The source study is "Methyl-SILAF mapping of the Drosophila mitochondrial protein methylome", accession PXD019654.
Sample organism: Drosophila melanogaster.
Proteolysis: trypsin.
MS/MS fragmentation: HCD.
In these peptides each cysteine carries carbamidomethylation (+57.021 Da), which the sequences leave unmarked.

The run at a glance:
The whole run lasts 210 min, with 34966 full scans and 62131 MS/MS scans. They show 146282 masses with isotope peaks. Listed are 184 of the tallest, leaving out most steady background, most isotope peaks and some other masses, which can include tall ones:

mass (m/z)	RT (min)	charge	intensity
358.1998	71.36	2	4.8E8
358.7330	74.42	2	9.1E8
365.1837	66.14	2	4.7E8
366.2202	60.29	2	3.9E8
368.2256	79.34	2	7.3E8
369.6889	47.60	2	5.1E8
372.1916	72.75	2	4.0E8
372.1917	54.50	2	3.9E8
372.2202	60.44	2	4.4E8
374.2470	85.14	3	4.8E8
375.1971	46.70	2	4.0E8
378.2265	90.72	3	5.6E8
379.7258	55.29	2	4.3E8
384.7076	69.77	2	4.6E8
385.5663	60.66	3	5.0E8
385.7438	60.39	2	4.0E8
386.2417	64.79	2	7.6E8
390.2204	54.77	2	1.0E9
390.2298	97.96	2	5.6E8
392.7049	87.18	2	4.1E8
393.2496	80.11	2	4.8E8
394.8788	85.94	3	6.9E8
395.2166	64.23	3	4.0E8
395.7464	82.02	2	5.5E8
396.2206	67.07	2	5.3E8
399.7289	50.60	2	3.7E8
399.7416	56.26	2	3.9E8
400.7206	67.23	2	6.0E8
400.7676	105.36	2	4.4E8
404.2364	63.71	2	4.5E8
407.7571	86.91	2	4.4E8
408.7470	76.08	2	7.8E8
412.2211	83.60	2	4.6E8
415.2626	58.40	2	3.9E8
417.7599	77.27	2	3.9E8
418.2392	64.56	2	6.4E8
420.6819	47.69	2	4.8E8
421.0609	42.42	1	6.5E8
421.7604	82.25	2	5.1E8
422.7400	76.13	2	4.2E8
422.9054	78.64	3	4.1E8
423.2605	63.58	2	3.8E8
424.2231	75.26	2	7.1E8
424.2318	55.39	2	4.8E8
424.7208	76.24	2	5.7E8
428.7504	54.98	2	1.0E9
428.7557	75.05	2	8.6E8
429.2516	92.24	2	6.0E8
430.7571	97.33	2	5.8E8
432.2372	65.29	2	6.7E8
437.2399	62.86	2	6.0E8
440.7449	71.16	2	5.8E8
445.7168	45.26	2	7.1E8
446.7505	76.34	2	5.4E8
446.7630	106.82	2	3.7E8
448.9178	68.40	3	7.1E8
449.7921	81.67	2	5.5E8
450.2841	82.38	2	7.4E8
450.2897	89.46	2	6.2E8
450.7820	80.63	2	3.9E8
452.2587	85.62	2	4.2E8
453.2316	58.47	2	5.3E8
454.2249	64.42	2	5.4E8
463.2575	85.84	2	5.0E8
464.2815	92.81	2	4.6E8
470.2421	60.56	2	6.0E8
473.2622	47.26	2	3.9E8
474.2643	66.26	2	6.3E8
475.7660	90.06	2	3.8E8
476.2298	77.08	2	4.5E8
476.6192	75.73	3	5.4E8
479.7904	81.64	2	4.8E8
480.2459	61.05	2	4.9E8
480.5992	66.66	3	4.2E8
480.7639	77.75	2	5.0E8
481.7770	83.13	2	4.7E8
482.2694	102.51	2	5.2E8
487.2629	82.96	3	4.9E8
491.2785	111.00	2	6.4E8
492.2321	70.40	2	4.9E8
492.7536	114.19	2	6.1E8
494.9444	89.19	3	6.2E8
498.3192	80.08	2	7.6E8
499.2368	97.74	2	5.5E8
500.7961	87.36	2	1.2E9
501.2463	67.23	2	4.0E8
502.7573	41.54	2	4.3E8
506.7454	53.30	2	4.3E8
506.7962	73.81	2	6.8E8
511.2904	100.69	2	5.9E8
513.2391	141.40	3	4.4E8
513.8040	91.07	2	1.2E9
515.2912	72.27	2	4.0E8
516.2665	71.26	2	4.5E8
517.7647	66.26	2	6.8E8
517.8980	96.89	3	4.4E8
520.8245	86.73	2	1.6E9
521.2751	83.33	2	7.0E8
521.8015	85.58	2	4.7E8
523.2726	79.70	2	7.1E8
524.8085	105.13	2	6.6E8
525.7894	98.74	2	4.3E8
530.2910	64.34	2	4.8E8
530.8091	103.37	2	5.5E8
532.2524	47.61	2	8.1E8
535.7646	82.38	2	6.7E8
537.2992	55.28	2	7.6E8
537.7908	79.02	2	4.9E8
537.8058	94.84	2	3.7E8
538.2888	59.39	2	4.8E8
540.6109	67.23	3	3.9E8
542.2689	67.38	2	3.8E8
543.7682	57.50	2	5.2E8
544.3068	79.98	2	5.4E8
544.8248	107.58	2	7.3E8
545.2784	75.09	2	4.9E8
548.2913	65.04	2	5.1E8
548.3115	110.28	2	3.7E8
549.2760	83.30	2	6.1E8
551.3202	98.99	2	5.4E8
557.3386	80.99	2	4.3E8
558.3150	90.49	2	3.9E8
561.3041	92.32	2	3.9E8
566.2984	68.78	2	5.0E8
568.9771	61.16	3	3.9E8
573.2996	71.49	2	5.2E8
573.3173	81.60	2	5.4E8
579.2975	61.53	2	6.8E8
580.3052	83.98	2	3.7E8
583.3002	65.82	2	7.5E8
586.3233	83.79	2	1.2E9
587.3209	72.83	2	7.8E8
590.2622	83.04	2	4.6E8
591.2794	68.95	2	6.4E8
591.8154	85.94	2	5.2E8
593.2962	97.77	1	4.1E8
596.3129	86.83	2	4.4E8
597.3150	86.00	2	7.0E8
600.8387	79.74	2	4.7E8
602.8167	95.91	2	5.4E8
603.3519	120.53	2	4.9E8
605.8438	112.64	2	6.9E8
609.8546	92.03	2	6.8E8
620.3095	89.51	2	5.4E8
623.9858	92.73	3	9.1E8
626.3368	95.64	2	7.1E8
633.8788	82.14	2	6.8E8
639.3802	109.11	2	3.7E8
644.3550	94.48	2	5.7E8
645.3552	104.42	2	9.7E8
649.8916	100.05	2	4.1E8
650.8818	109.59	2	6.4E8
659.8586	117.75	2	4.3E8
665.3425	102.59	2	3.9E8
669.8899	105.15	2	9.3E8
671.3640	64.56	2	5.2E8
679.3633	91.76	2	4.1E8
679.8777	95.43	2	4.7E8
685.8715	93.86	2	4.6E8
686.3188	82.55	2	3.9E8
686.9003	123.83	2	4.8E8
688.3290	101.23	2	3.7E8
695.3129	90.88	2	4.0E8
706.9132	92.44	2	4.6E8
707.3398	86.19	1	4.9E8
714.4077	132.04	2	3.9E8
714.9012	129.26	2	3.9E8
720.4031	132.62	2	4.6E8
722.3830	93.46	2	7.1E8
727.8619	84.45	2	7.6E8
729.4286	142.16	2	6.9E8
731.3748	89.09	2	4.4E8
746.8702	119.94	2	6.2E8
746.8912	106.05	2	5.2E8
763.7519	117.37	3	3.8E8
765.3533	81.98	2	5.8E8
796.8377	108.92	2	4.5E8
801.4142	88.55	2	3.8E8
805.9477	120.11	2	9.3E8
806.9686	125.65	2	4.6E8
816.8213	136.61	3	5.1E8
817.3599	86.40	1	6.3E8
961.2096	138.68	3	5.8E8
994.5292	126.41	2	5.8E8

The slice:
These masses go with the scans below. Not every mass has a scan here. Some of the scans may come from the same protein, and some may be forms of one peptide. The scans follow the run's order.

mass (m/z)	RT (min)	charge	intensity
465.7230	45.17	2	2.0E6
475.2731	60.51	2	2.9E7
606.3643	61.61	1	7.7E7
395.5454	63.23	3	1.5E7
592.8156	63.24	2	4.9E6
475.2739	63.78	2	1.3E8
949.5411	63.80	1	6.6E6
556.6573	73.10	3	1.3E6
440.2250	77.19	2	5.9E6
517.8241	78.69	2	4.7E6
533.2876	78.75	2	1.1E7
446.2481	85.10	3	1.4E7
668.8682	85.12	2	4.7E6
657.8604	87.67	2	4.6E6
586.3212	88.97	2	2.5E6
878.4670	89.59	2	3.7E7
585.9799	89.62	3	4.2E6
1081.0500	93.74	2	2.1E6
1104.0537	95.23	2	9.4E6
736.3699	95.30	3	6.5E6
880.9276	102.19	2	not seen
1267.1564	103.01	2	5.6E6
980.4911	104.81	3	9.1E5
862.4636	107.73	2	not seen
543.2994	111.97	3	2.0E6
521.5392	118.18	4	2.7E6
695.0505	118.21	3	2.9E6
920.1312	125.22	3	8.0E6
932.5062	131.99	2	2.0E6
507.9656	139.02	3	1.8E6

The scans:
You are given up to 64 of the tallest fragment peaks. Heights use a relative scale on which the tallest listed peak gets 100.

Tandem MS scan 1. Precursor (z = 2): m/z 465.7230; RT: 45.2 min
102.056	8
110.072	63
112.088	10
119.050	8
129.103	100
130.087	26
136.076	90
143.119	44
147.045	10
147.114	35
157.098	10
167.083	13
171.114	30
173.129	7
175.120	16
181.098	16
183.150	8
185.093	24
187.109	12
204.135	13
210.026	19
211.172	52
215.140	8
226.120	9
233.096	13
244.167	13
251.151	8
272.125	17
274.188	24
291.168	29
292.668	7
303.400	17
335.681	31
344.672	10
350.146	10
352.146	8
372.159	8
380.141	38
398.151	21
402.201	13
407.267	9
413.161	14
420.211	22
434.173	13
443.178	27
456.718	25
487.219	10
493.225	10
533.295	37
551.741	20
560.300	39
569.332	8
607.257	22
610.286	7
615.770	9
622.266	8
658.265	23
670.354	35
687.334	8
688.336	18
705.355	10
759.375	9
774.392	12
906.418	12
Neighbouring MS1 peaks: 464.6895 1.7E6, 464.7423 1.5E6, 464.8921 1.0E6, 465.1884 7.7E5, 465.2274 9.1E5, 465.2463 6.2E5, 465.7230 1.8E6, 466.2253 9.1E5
Possible sequences:
1. EMHLESGK | near certain
Protein: von Willebrand factor A domain-containing protein 8 (c12.2, Q9W347)
Assigned peaks: {"a1": 102.056, "imm. H": 110.072, "y1-H2O": 129.103, "y1-NH3": 130.087, "y1": 147.114, "y2-NH3": 187.109, "y2": 204.135, "a2": 233.096, "y3": 291.168, "y6(2+)": 335.681, "b3-H2O": 380.141, "b3": 398.151, "y4-H2O": 402.201, "y4": 420.211, "p-H2O(2+)": 456.718, "b4-H2O": 493.225, "y5": 533.295, "b5-H2O": 622.266, "y6": 670.354}

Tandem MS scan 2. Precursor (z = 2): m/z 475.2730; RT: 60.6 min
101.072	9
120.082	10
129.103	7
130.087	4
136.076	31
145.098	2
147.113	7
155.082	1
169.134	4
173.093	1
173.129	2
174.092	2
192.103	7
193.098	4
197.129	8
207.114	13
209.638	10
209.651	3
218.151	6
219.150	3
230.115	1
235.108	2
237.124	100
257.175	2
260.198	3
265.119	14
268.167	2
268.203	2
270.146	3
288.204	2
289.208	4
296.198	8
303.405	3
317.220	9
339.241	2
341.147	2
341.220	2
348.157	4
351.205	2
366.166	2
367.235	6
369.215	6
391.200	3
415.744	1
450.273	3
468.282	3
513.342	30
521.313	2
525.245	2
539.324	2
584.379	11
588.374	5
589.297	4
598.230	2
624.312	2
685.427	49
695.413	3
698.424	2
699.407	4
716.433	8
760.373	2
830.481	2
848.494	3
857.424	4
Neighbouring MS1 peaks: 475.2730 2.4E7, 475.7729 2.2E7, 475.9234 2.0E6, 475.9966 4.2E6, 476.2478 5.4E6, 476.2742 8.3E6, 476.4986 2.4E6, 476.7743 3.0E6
Possible sequences:
1. TYTAPVVAK | near certain
Protein: RE22786p (Dmel\CG32603, Q8IR57)
Assigned peaks: {"y1-H2O": 129.103, "y1-NH3": 130.087, "imm. Y": 136.076, "internal-TA-CO": 145.098, "y1": 147.113, "internal-TA-H2O": 155.082, "internal-PV-CO": 169.134, "internal-TA": 173.093, "internal-PV": 197.129, "y2": 218.151, "a2": 237.124, "y5(2+)": 257.175, "b2": 265.119, "internal-APV": 268.167, "internal-TAP": 270.146, "internal-PVV": 296.198, "y3": 317.220, "b3-H2O": 348.157, "b3": 366.166, "internal-APVV": 367.235, "internal-TAPV": 369.215, "y8-H2O(2+)": 415.744, "y5": 513.342, "y6": 584.379, "y7": 685.427, "y8-H2O": 830.481, "y8": 848.494}

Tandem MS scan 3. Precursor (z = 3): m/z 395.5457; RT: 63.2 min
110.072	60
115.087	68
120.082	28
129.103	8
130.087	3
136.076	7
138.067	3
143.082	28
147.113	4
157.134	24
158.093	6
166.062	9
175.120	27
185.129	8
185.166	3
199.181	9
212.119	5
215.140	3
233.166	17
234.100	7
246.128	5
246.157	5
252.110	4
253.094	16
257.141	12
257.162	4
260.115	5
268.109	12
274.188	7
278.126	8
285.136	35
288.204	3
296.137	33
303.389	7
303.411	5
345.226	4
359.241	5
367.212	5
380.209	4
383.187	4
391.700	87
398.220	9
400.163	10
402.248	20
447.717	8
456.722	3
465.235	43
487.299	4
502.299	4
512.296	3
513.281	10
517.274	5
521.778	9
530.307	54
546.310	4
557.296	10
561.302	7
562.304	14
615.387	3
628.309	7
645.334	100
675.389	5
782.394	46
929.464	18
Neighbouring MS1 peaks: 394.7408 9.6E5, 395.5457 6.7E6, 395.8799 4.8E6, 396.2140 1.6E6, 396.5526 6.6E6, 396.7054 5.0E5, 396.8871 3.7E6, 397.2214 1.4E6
Possible sequences:
1. AAIFHDQGAVR | near certain
Protein: von Willebrand factor A domain-containing protein 8 (c12.2, Q9W347)
Assigned peaks: {"imm. H": 110.072, "a2": 115.087, "imm. F": 120.082, "b2": 143.082, "internal-AI-CO": 157.134, "y1-NH3": 158.093, "y1": 175.120, "internal-AI": 185.129, "internal-HD": 253.094, "y5-NH3(2+)": 257.141, "y2-NH3": 257.162, "y2": 274.188, "internal-FH": 285.136, "y3": 345.226, "b7-H2O(2+)": 383.187, "y7(2+)": 391.700, "internal-IFH": 398.220, "internal-FHD": 400.163, "y4": 402.248, "y8-NH3(2+)": 456.722, "y8(2+)": 465.235, "y5-NH3": 513.281, "y9(2+)": 521.778, "y5": 530.307, "y10(2+)": 557.296, "y6-NH3": 628.309, "y6": 645.334, "y7": 782.394, "y8": 929.464}

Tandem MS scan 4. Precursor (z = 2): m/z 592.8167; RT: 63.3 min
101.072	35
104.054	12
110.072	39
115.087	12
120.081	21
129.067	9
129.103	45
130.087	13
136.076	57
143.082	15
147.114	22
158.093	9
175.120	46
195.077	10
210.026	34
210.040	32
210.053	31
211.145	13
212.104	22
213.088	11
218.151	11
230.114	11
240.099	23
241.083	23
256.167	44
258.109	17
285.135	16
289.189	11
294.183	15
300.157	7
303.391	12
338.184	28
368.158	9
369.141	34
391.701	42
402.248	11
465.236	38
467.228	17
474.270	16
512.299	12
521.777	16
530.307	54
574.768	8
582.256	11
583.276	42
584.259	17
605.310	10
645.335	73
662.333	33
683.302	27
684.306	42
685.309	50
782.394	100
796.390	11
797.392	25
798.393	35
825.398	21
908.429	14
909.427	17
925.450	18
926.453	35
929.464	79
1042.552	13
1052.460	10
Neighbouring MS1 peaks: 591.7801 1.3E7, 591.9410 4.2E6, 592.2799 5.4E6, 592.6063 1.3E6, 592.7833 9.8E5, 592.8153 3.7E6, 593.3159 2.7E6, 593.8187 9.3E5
Same neutral mass as scan 3, in a different charge state and at about the same time. Recurring here: that scan's y4, y5, y6, y7, y7(2+), y8, y8(2+) and y9(2+).
Possible sequences:
1. AAIFHDQGAVR | near certain
Protein: von Willebrand factor A domain-containing protein 8 (c12.2, Q9W347)
Assigned peaks: {"imm. Q": 101.072, "imm. H": 110.072, "a2": 115.087, "imm. F": 120.081, "b2": 143.082, "y1-NH3": 158.093, "y1": 175.120, "b3": 256.167, "y7(2+)": 391.701, "y4": 402.248, "y8(2+)": 465.236, "y9(2+)": 521.777, "y5": 530.307, "y6": 645.335, "y7": 782.394, "y8": 929.464, "y9": 1042.552}
Looks chimeric with: QEQLTDEYR/2 at m/z 591.28, with b2 258.109, y2 338.184, y3 467.228, y4 582.256, y5 683.302, y6 796.390

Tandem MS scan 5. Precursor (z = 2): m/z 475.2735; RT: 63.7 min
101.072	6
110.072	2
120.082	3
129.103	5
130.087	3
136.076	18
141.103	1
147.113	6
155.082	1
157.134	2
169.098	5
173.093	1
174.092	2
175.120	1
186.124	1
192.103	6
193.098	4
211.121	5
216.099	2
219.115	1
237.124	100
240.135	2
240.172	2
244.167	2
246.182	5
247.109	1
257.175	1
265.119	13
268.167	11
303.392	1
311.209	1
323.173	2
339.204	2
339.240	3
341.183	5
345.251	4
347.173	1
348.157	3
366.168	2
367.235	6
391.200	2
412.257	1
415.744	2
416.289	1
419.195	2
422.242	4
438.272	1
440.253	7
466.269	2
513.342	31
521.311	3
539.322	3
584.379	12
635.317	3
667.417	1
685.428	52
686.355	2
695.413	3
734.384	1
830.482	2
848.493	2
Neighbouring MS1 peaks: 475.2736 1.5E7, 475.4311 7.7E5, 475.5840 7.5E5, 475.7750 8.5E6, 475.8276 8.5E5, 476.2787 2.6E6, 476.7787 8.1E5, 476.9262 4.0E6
Possible sequences:
1. TYTAPAVVK | near certain
Protein: RE22786p (Dmel\CG32603, Q8IR57)
Assigned peaks: {"y1-H2O": 129.103, "y1-NH3": 130.087, "imm. Y": 136.076, "internal-AP-CO": 141.103, "y1": 147.113, "internal-TA-H2O": 155.082, "internal-AP": 169.098, "internal-TA": 173.093, "a2": 237.124, "internal-APA": 240.135, "y2": 246.182, "b2-H2O": 247.109, "y5(2+)": 257.175, "b2": 265.119, "internal-PAV": 268.167, "internal-APAV": 339.204, "internal-TAPA": 341.183, "y3": 345.251, "b3-H2O": 348.157, "b3": 366.168, "internal-PAVV": 367.235, "y8-H2O(2+)": 415.744, "y4": 416.289, "b4-H2O": 419.195, "p-H2O(2+)": 466.269, "y5": 513.342, "y6": 584.379, "y7-H2O": 667.417, "y7": 685.428, "b7-H2O": 686.355, "y8-H2O": 830.482, "y8": 848.493}

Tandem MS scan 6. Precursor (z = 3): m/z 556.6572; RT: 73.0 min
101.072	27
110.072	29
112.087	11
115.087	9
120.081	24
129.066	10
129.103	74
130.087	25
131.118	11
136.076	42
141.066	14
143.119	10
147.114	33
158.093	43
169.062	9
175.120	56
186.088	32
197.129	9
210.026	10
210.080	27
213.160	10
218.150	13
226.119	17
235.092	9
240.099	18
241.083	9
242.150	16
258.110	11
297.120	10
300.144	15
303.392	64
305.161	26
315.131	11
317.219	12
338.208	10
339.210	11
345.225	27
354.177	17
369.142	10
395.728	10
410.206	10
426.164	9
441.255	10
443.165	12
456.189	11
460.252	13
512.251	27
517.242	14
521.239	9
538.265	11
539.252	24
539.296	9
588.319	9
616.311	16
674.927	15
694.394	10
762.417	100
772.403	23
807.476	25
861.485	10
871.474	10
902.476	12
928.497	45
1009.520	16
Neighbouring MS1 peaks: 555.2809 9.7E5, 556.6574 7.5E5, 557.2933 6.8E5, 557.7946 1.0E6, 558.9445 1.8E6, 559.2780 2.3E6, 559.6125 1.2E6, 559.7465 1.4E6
Possible sequences:
1. KPKDPQLVPQQYVK | very likely
Protein: von Willebrand factor A domain-containing protein 8 (c12.2, Q9W347)
Assigned peaks: {"imm. Q": 101.072, "y1-H2O": 129.103, "y1-NH3": 130.087, "imm. Y": 136.076, "y1": 147.114, "b7-NH3(2+)": 395.728, "b6": 694.394, "y6": 762.417, "b7": 807.476, "y7": 861.485}

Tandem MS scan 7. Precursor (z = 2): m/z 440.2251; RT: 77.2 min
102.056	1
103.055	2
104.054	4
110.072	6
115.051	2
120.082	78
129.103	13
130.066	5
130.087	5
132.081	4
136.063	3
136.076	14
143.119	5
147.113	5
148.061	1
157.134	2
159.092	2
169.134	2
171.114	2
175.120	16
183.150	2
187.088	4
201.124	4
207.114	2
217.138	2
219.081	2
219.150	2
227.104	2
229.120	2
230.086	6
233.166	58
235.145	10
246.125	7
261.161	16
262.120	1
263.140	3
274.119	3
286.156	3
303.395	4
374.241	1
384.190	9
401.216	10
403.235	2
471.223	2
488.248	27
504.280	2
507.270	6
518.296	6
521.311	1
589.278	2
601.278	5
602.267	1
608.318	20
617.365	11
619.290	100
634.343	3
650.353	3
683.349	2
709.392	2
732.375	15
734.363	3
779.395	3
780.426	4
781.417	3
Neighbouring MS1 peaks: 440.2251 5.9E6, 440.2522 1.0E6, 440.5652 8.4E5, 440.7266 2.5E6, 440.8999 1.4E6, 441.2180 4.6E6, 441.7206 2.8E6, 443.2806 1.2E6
Possible sequences:
1. FLMSPER | near certain
Protein: von Willebrand factor A domain-containing protein 8 (c12.2, Q9W347)
Assigned peaks: {"imm. E": 102.056, "imm. M": 104.054, "imm. F": 120.082, "y1": 175.120, "internal-MS": 219.081, "internal-PE": 227.104, "a2": 233.166, "b2": 261.161, "y3-NH3": 384.190, "y3": 401.216, "y4-NH3": 471.223, "y4": 488.248, "y5-H2O": 601.278, "y5-NH3": 602.267, "y5": 619.290, "y6": 732.375}
Looks chimeric with: VEEFNLK/2 at m/z 439.74, with y1 147.113, b2 229.120, y3 374.241, y4 521.311, y5 650.353, y6 779.395

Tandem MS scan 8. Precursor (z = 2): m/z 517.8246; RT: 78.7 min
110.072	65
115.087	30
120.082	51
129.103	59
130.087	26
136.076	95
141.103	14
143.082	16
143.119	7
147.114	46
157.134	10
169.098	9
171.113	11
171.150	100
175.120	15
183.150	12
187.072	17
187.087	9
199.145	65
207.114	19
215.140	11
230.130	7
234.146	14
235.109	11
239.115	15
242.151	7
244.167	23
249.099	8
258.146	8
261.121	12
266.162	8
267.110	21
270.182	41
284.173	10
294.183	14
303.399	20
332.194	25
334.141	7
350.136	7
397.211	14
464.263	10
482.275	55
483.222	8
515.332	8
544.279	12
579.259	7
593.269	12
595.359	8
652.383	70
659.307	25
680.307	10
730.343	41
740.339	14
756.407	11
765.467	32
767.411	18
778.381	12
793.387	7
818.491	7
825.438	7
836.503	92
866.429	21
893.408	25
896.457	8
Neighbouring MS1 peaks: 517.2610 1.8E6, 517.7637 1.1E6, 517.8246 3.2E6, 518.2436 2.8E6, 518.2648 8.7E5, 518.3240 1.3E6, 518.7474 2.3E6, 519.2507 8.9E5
Possible sequences:
1. VVALGLPTHK | near certain
Protein: von Willebrand factor A domain-containing protein 8 (c12.2, Q9W347)
Assigned peaks: {"imm. H": 110.072, "y1-H2O": 129.103, "y1-NH3": 130.087, "internal-VA-CO": 143.119, "y1": 147.114, "internal-VA": 171.113, "a2": 171.150, "b2": 199.145, "internal-TH": 239.115, "internal-ALG": 242.151, "y2-H2O": 266.162, "b3": 270.182, "y2": 284.173, "y4-H2O": 464.263, "y4": 482.275, "y5": 595.359, "y6": 652.383, "y7": 765.467, "y8-H2O": 818.491, "y8": 836.503}
Looks chimeric with: AAYADFYSK/2 at m/z 518.25, with b2 143.082, y2 234.146, y3 397.211, y4 544.279, y5 659.307, y6 730.343, y7 893.408

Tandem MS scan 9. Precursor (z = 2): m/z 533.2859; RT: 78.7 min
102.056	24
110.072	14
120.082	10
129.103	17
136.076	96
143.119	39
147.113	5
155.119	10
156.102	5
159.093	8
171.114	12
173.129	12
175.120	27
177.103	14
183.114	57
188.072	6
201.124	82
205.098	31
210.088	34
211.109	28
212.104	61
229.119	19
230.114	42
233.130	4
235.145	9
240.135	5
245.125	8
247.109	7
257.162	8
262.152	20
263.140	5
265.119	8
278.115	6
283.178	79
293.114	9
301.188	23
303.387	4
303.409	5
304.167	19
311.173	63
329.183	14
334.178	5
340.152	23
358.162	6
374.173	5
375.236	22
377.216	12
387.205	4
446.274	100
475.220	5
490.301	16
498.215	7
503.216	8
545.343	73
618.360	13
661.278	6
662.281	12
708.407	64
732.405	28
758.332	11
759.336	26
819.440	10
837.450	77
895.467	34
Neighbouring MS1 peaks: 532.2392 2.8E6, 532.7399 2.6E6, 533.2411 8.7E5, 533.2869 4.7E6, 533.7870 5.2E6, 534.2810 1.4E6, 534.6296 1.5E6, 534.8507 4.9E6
Possible sequences:
1. EVEYVALSR | near certain
Protein: von Willebrand factor A domain-containing protein 8 (c12.2, Q9W347)
Assigned peaks: {"a1": 102.056, "imm. Y": 136.076, "internal-VA-CO": 143.119, "internal-VA": 171.114, "y1": 175.120, "a2": 201.124, "b2-H2O": 211.109, "b2": 229.119, "internal-YV-CO": 235.145, "y2-NH3": 245.125, "y2": 262.152, "internal-YV": 263.140, "internal-EY-CO": 265.119, "internal-EY": 293.114, "internal-YVA": 334.178, "b3-H2O": 340.152, "b3": 358.162, "y3": 375.236, "y4": 446.274, "b4-H2O": 503.216, "y5": 545.343, "y6": 708.407, "y7-H2O": 819.440, "y7": 837.450}

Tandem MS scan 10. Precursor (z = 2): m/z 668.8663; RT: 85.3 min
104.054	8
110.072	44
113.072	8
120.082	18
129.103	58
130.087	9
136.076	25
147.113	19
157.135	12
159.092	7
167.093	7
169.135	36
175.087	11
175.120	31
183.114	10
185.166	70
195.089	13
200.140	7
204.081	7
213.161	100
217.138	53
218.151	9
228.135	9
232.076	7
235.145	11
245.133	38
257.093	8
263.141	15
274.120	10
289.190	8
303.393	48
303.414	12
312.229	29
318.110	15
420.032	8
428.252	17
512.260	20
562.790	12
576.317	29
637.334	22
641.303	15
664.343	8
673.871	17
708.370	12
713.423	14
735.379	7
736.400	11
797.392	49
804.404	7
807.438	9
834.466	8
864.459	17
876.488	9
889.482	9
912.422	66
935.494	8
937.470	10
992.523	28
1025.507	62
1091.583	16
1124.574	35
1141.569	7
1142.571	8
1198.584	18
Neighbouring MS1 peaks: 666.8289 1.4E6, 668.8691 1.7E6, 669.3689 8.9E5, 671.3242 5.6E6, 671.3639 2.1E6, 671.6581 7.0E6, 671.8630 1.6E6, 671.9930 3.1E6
Possible sequences:
1. VLVLDGVEHAER | near certain
Protein: von Willebrand factor A domain-containing protein 8 (c12.2, Q9W347)
Assigned peaks: {"imm. H": 110.072, "y1": 175.120, "a2": 185.166, "b2": 213.161, "b3": 312.229, "y4": 512.260, "y10(2+)": 562.790, "y5": 641.303, "y7": 797.392, "y8": 912.422, "y9": 1025.507, "y10": 1124.574}

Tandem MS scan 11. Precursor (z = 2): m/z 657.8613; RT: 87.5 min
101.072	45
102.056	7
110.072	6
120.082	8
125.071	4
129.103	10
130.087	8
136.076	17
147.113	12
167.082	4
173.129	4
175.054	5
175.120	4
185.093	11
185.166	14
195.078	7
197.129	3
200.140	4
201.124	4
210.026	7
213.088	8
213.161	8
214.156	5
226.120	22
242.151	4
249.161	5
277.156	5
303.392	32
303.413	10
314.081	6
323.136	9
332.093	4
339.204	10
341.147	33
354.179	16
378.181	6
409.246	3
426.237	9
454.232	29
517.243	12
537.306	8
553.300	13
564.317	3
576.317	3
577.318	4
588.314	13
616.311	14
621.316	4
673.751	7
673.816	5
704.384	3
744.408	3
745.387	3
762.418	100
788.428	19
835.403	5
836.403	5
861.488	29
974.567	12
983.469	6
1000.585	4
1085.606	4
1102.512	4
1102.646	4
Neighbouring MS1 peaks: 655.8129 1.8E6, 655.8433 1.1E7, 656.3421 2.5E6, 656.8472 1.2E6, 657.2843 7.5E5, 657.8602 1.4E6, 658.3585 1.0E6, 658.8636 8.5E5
Compared with scan 6, this peptide measures about 353.24 Da lighter. Shared peaks include that scan's y1, y6 and y7. Shifted by that mass: that scan's b6 to 341.147 (b3 here), b7 to 454.232 (b4 here).
Possible sequences:
1. DPQLVPQQYVK | near certain
Protein: von Willebrand factor A domain-containing protein 8 (c12.2, Q9W347)
Assigned peaks: {"imm. Q": 101.072, "y1-H2O": 129.103, "y1-NH3": 130.087, "imm. Y": 136.076, "y1": 147.113, "a2": 185.093, "internal-LV-CO": 185.166, "b2-H2O": 195.078, "internal-VP": 197.129, "b2": 213.088, "internal-LV": 213.161, "internal-QL-CO": 214.156, "internal-PQ": 226.120, "internal-QL": 242.151, "b3-H2O": 323.136, "internal-PQL": 339.204, "b3": 341.147, "internal-PQQ": 354.179, "y3": 409.246, "a4": 426.237, "b4": 454.232, "internal-PQQY": 517.243, "y4": 537.306, "b5": 553.300, "internal-PQQYV": 616.311, "y6-NH3": 745.387, "y6": 762.418, "y7": 861.488, "y8": 974.567, "y9-NH3": 1085.606}

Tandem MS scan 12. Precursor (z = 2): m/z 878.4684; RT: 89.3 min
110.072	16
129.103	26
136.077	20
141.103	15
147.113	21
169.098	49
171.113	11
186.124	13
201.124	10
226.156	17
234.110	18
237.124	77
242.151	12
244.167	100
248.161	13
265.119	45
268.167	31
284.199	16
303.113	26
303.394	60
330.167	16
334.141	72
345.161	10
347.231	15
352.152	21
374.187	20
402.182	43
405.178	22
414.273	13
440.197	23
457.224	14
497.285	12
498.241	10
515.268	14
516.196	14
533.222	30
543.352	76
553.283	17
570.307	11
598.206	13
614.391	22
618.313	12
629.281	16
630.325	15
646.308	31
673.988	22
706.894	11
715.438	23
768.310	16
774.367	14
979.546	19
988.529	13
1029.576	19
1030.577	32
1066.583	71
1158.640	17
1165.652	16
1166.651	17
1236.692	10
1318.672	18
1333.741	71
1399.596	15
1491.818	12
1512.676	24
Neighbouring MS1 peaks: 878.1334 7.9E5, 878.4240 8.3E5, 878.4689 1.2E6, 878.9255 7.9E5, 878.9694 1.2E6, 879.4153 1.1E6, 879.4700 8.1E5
Possible sequences:
1. TYSAPAVSTYTAPVVTK | near certain
Protein: RE22786p (Dmel\CG32603, Q8IR57)
Assigned peaks: {"y1-H2O": 129.103, "imm. Y": 136.077, "y1": 147.113, "a2": 237.124, "y2": 248.161, "b2": 265.119, "internal-PAV": 268.167, "b3-H2O": 334.141, "y3": 347.231, "b3": 352.152, "b4-H2O": 405.178, "y5": 543.352, "y6": 614.391, "y7": 715.438, "y9": 979.546, "y10": 1066.583, "y11": 1165.652, "y11 isotope": 1166.651, "y12": 1236.692, "y13": 1333.741, "y15": 1491.818}

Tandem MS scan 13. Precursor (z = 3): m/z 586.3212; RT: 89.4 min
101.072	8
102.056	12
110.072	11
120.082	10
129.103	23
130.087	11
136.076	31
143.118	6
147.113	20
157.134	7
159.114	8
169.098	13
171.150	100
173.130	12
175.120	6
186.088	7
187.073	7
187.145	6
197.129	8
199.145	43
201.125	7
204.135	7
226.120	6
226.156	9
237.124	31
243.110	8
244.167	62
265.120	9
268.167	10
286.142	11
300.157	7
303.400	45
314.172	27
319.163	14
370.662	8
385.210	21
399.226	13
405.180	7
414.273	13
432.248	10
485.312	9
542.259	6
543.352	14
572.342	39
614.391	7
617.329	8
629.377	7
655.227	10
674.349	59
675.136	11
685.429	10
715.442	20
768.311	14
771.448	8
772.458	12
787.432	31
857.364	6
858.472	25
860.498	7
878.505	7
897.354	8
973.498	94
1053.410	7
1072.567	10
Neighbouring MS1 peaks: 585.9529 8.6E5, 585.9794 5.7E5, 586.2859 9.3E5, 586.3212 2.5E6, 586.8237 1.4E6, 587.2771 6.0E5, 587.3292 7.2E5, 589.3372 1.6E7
Possible sequences:
1. TYSAPAVSTYTAPVVTK as its M+1 isotope | very likely
Protein: RE22786p (Dmel\CG32603, Q8IR57)
Assigned peaks: {"y1-H2O": 129.103, "y1-NH3": 130.087, "imm. Y": 136.076, "y1": 147.113, "a2": 237.124, "b2": 265.120, "b4-H2O": 405.180, "y5": 543.352, "y6": 614.391, "y7": 715.442, "y8-H2O": 860.498, "y8": 878.505}

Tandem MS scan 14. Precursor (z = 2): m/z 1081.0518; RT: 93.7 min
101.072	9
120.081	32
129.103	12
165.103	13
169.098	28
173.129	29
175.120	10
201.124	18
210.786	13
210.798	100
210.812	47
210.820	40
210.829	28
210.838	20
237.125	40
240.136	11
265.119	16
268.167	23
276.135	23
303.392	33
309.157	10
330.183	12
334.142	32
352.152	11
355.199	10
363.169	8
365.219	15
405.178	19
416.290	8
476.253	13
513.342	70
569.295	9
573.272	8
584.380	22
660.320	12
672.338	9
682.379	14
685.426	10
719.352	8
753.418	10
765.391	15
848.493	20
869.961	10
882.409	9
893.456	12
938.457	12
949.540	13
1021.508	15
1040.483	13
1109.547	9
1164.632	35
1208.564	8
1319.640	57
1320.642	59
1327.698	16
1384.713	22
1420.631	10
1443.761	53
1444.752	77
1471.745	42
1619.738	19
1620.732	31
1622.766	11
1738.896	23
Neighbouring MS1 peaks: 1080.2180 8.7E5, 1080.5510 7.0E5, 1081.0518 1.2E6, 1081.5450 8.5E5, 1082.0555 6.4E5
Relative to scan 5, this peptide measures about 1211.56 Da heavier. Shared peaks include that scan's b2, y4, y5, y6, y7 and y8.
Possible sequences:
1. TYSAPAVSGYSQTYTAPAVVK | near certain
Protein: RE22786p (Dmel\CG32603, Q8IR57)
Assigned peaks: {"imm. Q": 101.072, "y1-H2O": 129.103, "a2": 237.125, "internal-APA": 240.136, "b2": 265.119, "internal-PAV": 268.167, "b3-H2O": 334.142, "b3": 352.152, "internal-PAVS": 355.199, "b4-H2O": 405.178, "y4": 416.290, "y5": 513.342, "b6-H2O": 573.272, "y6": 584.380, "b7-H2O": 672.338, "y7": 685.426, "y8": 848.493, "y17(2+)": 869.961, "y9": 949.540, "y20-H2O(2+)": 1021.508, "y11": 1164.632, "y12": 1327.698, "y13": 1384.713, "y14": 1471.745, "y17": 1738.896}

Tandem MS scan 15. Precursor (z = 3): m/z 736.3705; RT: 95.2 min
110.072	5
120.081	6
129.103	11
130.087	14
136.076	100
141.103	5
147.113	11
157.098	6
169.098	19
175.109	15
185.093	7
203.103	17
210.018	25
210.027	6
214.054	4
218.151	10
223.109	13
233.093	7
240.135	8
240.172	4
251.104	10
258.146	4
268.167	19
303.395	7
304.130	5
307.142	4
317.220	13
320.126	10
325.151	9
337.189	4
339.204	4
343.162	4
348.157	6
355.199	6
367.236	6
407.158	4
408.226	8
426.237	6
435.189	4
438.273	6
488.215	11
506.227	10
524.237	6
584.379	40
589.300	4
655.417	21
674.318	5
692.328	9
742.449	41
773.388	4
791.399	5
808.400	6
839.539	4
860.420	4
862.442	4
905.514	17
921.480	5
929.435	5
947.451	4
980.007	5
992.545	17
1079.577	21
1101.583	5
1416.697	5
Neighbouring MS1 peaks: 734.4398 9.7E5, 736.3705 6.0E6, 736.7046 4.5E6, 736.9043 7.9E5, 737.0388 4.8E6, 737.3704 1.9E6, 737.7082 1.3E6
Possible sequences:
1. TTYSAPAVSSYSSYSAPAVVAK | near certain
Protein: RE22786p (Dmel\CG32603, Q8IR57)
Assigned peaks: {"y1-H2O": 129.103, "y1-NH3": 130.087, "imm. Y": 136.076, "internal-AP-CO": 141.103, "y1": 147.113, "internal-AP": 169.098, "a2": 175.109, "b2-H2O": 185.093, "b2": 203.103, "y2": 218.151, "internal-YS-CO": 223.109, "internal-YS-H2O": 233.093, "internal-APA": 240.135, "internal-YS": 251.104, "internal-AVS": 258.146, "internal-PAV": 268.167, "y3": 317.220, "internal-APAV": 339.204, "b3-H2O": 348.157, "internal-PAVS": 355.199, "internal-PAVV": 367.236, "b4-H2O": 435.189, "internal-PAVVA": 438.273, "b5-H2O": 506.227, "b5": 524.237, "y6": 584.379, "y7": 655.417, "b7-H2O": 674.318, "b7": 692.328, "y8": 742.449, "b8-H2O": 773.388, "b8": 791.399, "b9-H2O": 860.420, "y9": 905.514, "y19(2+)": 921.480, "b10-H2O": 947.451, "y10": 992.545, "y11": 1079.577, "y14": 1416.697}

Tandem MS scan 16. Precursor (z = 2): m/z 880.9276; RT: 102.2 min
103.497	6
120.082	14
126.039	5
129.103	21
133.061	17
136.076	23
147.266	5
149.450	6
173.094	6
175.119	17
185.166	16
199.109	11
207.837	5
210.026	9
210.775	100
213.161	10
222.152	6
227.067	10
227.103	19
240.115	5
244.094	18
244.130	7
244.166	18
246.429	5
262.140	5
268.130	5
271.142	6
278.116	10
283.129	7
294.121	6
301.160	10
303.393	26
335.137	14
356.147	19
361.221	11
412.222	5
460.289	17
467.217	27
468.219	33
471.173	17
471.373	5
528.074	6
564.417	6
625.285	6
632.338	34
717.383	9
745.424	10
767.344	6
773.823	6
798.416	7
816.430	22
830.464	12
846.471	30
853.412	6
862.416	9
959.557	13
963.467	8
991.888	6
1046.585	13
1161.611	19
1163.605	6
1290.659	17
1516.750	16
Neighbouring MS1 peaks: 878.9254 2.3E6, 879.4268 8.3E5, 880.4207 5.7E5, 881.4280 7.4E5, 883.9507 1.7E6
Possible sequences:
1. DQPEEDSLTIGDVSVR as its M+1 isotope | near certain
Protein: von Willebrand factor A domain-containing protein 8 (c12.2, Q9W347)
Assigned peaks: {"y1": 175.119, "b2-NH3": 227.067, "b2": 244.094, "internal-PEE": 356.147, "y3": 361.221, "y4": 460.289, "internal-PEED": 471.173, "y6": 632.338, "y7": 745.424, "y8": 846.471, "y9": 959.557, "y10": 1046.585, "y11": 1161.611, "y12": 1290.659, "y14": 1516.750}

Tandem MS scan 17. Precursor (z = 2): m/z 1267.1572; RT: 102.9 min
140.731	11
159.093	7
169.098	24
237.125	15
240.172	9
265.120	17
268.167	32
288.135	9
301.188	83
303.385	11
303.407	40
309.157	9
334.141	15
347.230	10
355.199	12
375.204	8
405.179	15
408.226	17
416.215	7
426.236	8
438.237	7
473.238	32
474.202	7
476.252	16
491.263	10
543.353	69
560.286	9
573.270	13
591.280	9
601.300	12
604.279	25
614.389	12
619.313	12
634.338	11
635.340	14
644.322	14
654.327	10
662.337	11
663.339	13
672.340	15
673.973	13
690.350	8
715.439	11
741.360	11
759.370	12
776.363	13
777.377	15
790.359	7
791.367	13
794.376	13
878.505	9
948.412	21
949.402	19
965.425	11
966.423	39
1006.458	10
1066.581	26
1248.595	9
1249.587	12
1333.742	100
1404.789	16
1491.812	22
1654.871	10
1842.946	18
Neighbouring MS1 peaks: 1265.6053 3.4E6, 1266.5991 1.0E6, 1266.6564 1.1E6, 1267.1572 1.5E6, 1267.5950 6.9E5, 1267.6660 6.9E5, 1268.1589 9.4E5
Possible sequences:
1. TYSAPAVSTYSAPAVSTYTAPVVTK as its M+1 isotope | near certain
Protein: RE22786p (Dmel\CG32603, Q8IR57)
Assigned peaks: {"a2": 237.125, "b2": 265.120, "internal-PAV": 268.167, "b3-H2O": 334.141, "y3": 347.230, "internal-PAVS": 355.199, "b4-H2O": 405.179, "y5": 543.353, "b6-H2O": 573.270, "b6": 591.280, "y6": 614.389, "internal-PAVSTY": 619.313, "b7-H2O": 672.340, "b7": 690.350, "y7": 715.439, "b8-H2O": 759.370, "b8": 777.377, "y8": 878.505, "y10": 1066.581, "y13": 1333.742, "y14": 1404.789, "y15": 1491.812, "y16": 1654.871, "y18": 1842.946}

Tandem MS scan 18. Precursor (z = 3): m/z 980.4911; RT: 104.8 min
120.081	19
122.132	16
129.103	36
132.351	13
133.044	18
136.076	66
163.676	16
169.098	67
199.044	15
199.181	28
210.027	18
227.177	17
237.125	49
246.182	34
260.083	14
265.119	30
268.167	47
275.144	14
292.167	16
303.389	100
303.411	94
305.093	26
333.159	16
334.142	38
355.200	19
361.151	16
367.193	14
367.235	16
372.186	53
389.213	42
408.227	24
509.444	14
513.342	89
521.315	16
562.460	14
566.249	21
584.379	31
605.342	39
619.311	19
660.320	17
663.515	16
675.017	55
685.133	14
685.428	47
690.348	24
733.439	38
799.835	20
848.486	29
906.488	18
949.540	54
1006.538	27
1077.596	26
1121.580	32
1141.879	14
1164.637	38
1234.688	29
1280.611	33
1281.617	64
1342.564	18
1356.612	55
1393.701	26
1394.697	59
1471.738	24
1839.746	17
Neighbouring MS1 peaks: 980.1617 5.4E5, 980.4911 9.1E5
Possible sequences:
1. TYSAPAVSTYSAPAVSGYSQTYTAPAVVK as its M+2 isotope | very likely
Protein: RE22786p (Dmel\CG32603, Q8IR57)
Assigned peaks: {"y1-H2O": 129.103, "imm. Y": 136.076, "a2": 237.125, "y2": 246.182, "b2": 265.119, "internal-PAV": 268.167, "b3-H2O": 334.142, "internal-PAVS": 355.200, "internal-PAVV": 367.235, "y5": 513.342, "y6": 584.379, "internal-PAVSTY": 619.311, "y7": 685.428, "b7": 690.348, "y8": 848.486, "y9": 949.540, "y10": 1077.596, "y11": 1164.637, "y14": 1471.738}

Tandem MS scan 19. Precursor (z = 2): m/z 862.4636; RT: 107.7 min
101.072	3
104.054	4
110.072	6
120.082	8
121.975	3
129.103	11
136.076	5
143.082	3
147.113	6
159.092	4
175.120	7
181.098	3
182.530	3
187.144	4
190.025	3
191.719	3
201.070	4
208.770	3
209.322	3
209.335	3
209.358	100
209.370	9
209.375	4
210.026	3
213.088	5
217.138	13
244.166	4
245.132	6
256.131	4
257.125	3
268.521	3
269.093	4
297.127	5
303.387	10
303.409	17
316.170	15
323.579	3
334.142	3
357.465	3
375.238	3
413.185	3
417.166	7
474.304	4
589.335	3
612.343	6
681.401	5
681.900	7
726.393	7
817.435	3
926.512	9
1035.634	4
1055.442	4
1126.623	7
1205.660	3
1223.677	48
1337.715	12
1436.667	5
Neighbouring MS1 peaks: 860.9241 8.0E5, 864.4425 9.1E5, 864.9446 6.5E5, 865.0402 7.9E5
Possible sequences:
1. MLAANPSLSLHDVISR | near certain
Protein: von Willebrand factor A domain-containing protein 8 (c12.2, Q9W347)
Assigned peaks: {"imm. M": 104.054, "imm. H": 110.072, "y1": 175.120, "a2": 217.138, "b2": 245.132, "internal-AAN": 257.125, "b3": 316.170, "y3": 375.238, "y4": 474.304, "y5": 589.335, "y11(2+)": 612.343, "y6": 726.393, "y8": 926.512, "y10": 1126.623, "y11-H2O": 1205.660, "y11": 1223.677, "y12": 1337.715}

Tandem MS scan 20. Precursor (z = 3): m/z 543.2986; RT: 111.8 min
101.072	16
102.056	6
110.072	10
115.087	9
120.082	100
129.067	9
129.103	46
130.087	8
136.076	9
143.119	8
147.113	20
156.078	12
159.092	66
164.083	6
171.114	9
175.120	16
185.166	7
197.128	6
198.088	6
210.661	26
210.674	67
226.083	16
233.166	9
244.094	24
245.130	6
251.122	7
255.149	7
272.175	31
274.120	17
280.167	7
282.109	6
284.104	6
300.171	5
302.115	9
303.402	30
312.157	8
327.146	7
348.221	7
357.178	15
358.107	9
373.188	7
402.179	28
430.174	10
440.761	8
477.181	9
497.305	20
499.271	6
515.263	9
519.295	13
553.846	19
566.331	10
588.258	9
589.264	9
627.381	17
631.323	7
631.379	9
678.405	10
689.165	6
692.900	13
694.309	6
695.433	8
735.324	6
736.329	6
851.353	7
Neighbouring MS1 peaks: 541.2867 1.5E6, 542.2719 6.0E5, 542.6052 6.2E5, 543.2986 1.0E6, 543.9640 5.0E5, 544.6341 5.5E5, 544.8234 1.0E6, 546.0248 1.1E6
Possible sequences:
1. QDMFLLGQPGPLRR | near certain
Protein: von Willebrand factor A domain-containing protein 8 (c12.2, Q9W347)
Assigned peaks: {"a1": 101.072, "imm. F": 120.082, "y1": 175.120, "b2-H2O": 226.083, "b2": 244.094, "y6(2+)": 348.221, "b3-NH3": 358.107, "y8(2+)": 440.761, "y9(2+)": 497.305, "y10(2+)": 553.846, "y11(2+)": 627.381, "y6-NH3": 678.405, "y12(2+)": 692.900, "y6": 695.433}

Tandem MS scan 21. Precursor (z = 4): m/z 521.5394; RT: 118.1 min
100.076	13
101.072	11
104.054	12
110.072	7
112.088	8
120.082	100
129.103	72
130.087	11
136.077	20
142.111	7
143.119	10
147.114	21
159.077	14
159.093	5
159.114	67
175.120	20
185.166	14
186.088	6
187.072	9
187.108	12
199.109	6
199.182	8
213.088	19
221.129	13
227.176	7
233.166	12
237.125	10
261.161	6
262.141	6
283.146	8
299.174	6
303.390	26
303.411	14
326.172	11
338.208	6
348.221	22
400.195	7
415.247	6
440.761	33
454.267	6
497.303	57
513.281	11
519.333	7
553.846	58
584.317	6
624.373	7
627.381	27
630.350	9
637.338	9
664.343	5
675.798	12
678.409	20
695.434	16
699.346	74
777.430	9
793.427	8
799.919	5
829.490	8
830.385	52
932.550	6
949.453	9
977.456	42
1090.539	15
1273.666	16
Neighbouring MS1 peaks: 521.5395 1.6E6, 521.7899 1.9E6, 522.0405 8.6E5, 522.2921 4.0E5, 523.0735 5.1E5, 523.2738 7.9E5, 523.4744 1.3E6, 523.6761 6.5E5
Against scan 20, this peptide measures about 455.25 Da heavier. Recurring here: that scan's y1, y6, y6(2+), y8(2+), y9(2+), y10(2+) and y11(2+). Shifted by that mass: that scan's b2 to 699.346 (b6 here).
Possible sequences:
1. DALRQDMFLLGQPGPLRR | near certain
Protein: von Willebrand factor A domain-containing protein 8 (c12.2, Q9W347)
Assigned peaks: {"imm. Q": 101.072, "imm. M": 104.054, "imm. R-NH3": 112.088, "imm. F": 120.082, "a2": 159.077, "y1": 175.120, "internal-GQ": 186.088, "b2": 187.072, "internal-LL-CO": 199.182, "internal-LL": 227.176, "internal-FL-CO": 233.166, "internal-FL": 261.161, "internal-LGQ": 299.174, "y6(2+)": 348.221, "internal-RQD": 400.195, "y8(2+)": 440.761, "y9(2+)": 497.303, "internal-LRQD": 513.281, "y10(2+)": 553.846, "b5": 584.317, "y11(2+)": 627.381, "y6-NH3": 678.409, "y6": 695.434, "b6": 699.346, "b7": 830.385, "b8": 977.456, "b9": 1090.539}

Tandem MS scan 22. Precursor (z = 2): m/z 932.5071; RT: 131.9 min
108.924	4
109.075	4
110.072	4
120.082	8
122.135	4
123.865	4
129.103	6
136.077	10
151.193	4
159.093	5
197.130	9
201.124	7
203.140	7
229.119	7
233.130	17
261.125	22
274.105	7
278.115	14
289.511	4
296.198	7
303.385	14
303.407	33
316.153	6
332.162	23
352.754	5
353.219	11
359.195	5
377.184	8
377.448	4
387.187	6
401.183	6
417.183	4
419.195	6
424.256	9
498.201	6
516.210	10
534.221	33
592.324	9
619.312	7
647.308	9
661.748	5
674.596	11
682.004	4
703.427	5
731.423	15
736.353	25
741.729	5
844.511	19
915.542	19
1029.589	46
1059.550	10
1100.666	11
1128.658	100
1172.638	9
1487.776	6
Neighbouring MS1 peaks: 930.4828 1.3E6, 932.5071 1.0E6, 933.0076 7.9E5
Possible sequences: no reliable match

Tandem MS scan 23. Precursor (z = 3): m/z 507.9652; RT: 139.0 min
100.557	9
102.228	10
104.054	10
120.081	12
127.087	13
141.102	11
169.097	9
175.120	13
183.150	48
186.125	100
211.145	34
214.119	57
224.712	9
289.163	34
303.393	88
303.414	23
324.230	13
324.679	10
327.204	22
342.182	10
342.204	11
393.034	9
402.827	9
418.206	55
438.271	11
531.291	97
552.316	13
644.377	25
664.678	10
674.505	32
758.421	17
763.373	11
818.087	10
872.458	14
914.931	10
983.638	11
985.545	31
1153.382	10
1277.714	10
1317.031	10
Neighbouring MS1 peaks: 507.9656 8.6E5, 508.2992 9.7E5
Possible sequences:
1. NVLPILNNLLENR | near certain
Protein: von Willebrand factor A domain-containing protein 8 (c12.2, Q9W347)
Assigned peaks: {"y1": 175.120, "internal-LP-CO": 183.150, "a2": 186.125, "internal-LP": 211.145, "b2": 214.119, "y2": 289.163, "internal-LPI": 324.230, "b3": 327.204, "internal-LNN": 342.182, "y3": 418.206, "internal-PILN": 438.271, "y4": 531.291, "internal-PILNN": 552.316, "y5": 644.377, "y6": 758.421, "y7": 872.458, "y8": 985.545}

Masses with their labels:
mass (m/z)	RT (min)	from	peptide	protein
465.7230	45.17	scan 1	EMHLESGK	c12.2
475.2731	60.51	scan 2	TYTAPVVAK	RE22786p (Q8IR57)
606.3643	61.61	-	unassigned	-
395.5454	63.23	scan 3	AAIFHDQGAVR	c12.2
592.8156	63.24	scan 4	AAIFHDQGAVR	c12.2
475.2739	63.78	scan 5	TYTAPAVVK	RE22786p (Q8IR57)
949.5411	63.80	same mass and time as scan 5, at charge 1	TYTAPAVVK	RE22786p (Q8IR57)
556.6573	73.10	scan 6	KPKDPQLVPQQYVK	c12.2
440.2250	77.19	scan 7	FLMSPER	c12.2
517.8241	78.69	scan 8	VVALGLPTHK	c12.2
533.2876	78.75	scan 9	EVEYVALSR	c12.2
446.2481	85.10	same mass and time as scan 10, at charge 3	VLVLDGVEHAER	c12.2
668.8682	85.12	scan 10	VLVLDGVEHAER	c12.2
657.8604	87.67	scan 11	DPQLVPQQYVK	c12.2
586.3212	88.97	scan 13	TYSAPAVSTYTAPVVTK as its M+1 isotope	RE22786p (Q8IR57)
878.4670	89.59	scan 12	TYSAPAVSTYTAPVVTK	RE22786p (Q8IR57)
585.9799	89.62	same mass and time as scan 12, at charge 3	TYSAPAVSTYTAPVVTK	RE22786p (Q8IR57)
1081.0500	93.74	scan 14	TYSAPAVSGYSQTYTAPAVVK	RE22786p (Q8IR57)
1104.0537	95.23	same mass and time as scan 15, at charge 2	TTYSAPAVSSYSSYSAPAVVAK	RE22786p (Q8IR57)
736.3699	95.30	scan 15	TTYSAPAVSSYSSYSAPAVVAK	RE22786p (Q8IR57)
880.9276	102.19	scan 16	DQPEEDSLTIGDVSVR as its M+1 isotope	c12.2
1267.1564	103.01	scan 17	TYSAPAVSTYSAPAVSTYTAPVVTK as its M+1 isotope	RE22786p (Q8IR57)
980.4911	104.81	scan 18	TYSAPAVSTYSAPAVSGYSQTYTAPAVVK as its M+2 isotope	RE22786p (Q8IR57)
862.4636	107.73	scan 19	MLAANPSLSLHDVISR	c12.2
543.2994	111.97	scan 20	QDMFLLGQPGPLRR	c12.2
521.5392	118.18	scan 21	DALRQDMFLLGQPGPLRR	c12.2
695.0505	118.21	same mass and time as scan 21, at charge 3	DALRQDMFLLGQPGPLRR	c12.2
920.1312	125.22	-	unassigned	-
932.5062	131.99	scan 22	unassigned	-
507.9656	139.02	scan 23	NVLPILNNLLENR	c12.2

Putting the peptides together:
- Scans 1, 3, 4, 6, 7, 8, 9, 10, 11, 16, 19, 20, 21 and 23: 13 peptides of von Willebrand factor A domain-containing protein 8 (c12.2, Q9W347). These scans cover residues 35-50, 53-66, 90-107, 120-128, 145-155, 162-201, 228-237 and 313-328 of its 1386 residues.
- Scans 2, 5, 12, 13, 14, 15, 17 and 18: 7 peptides of RE22786p (Dmel\CG32603, Q8IR57). These scans cover residues 114-199 and 226-250 of its 345 residues.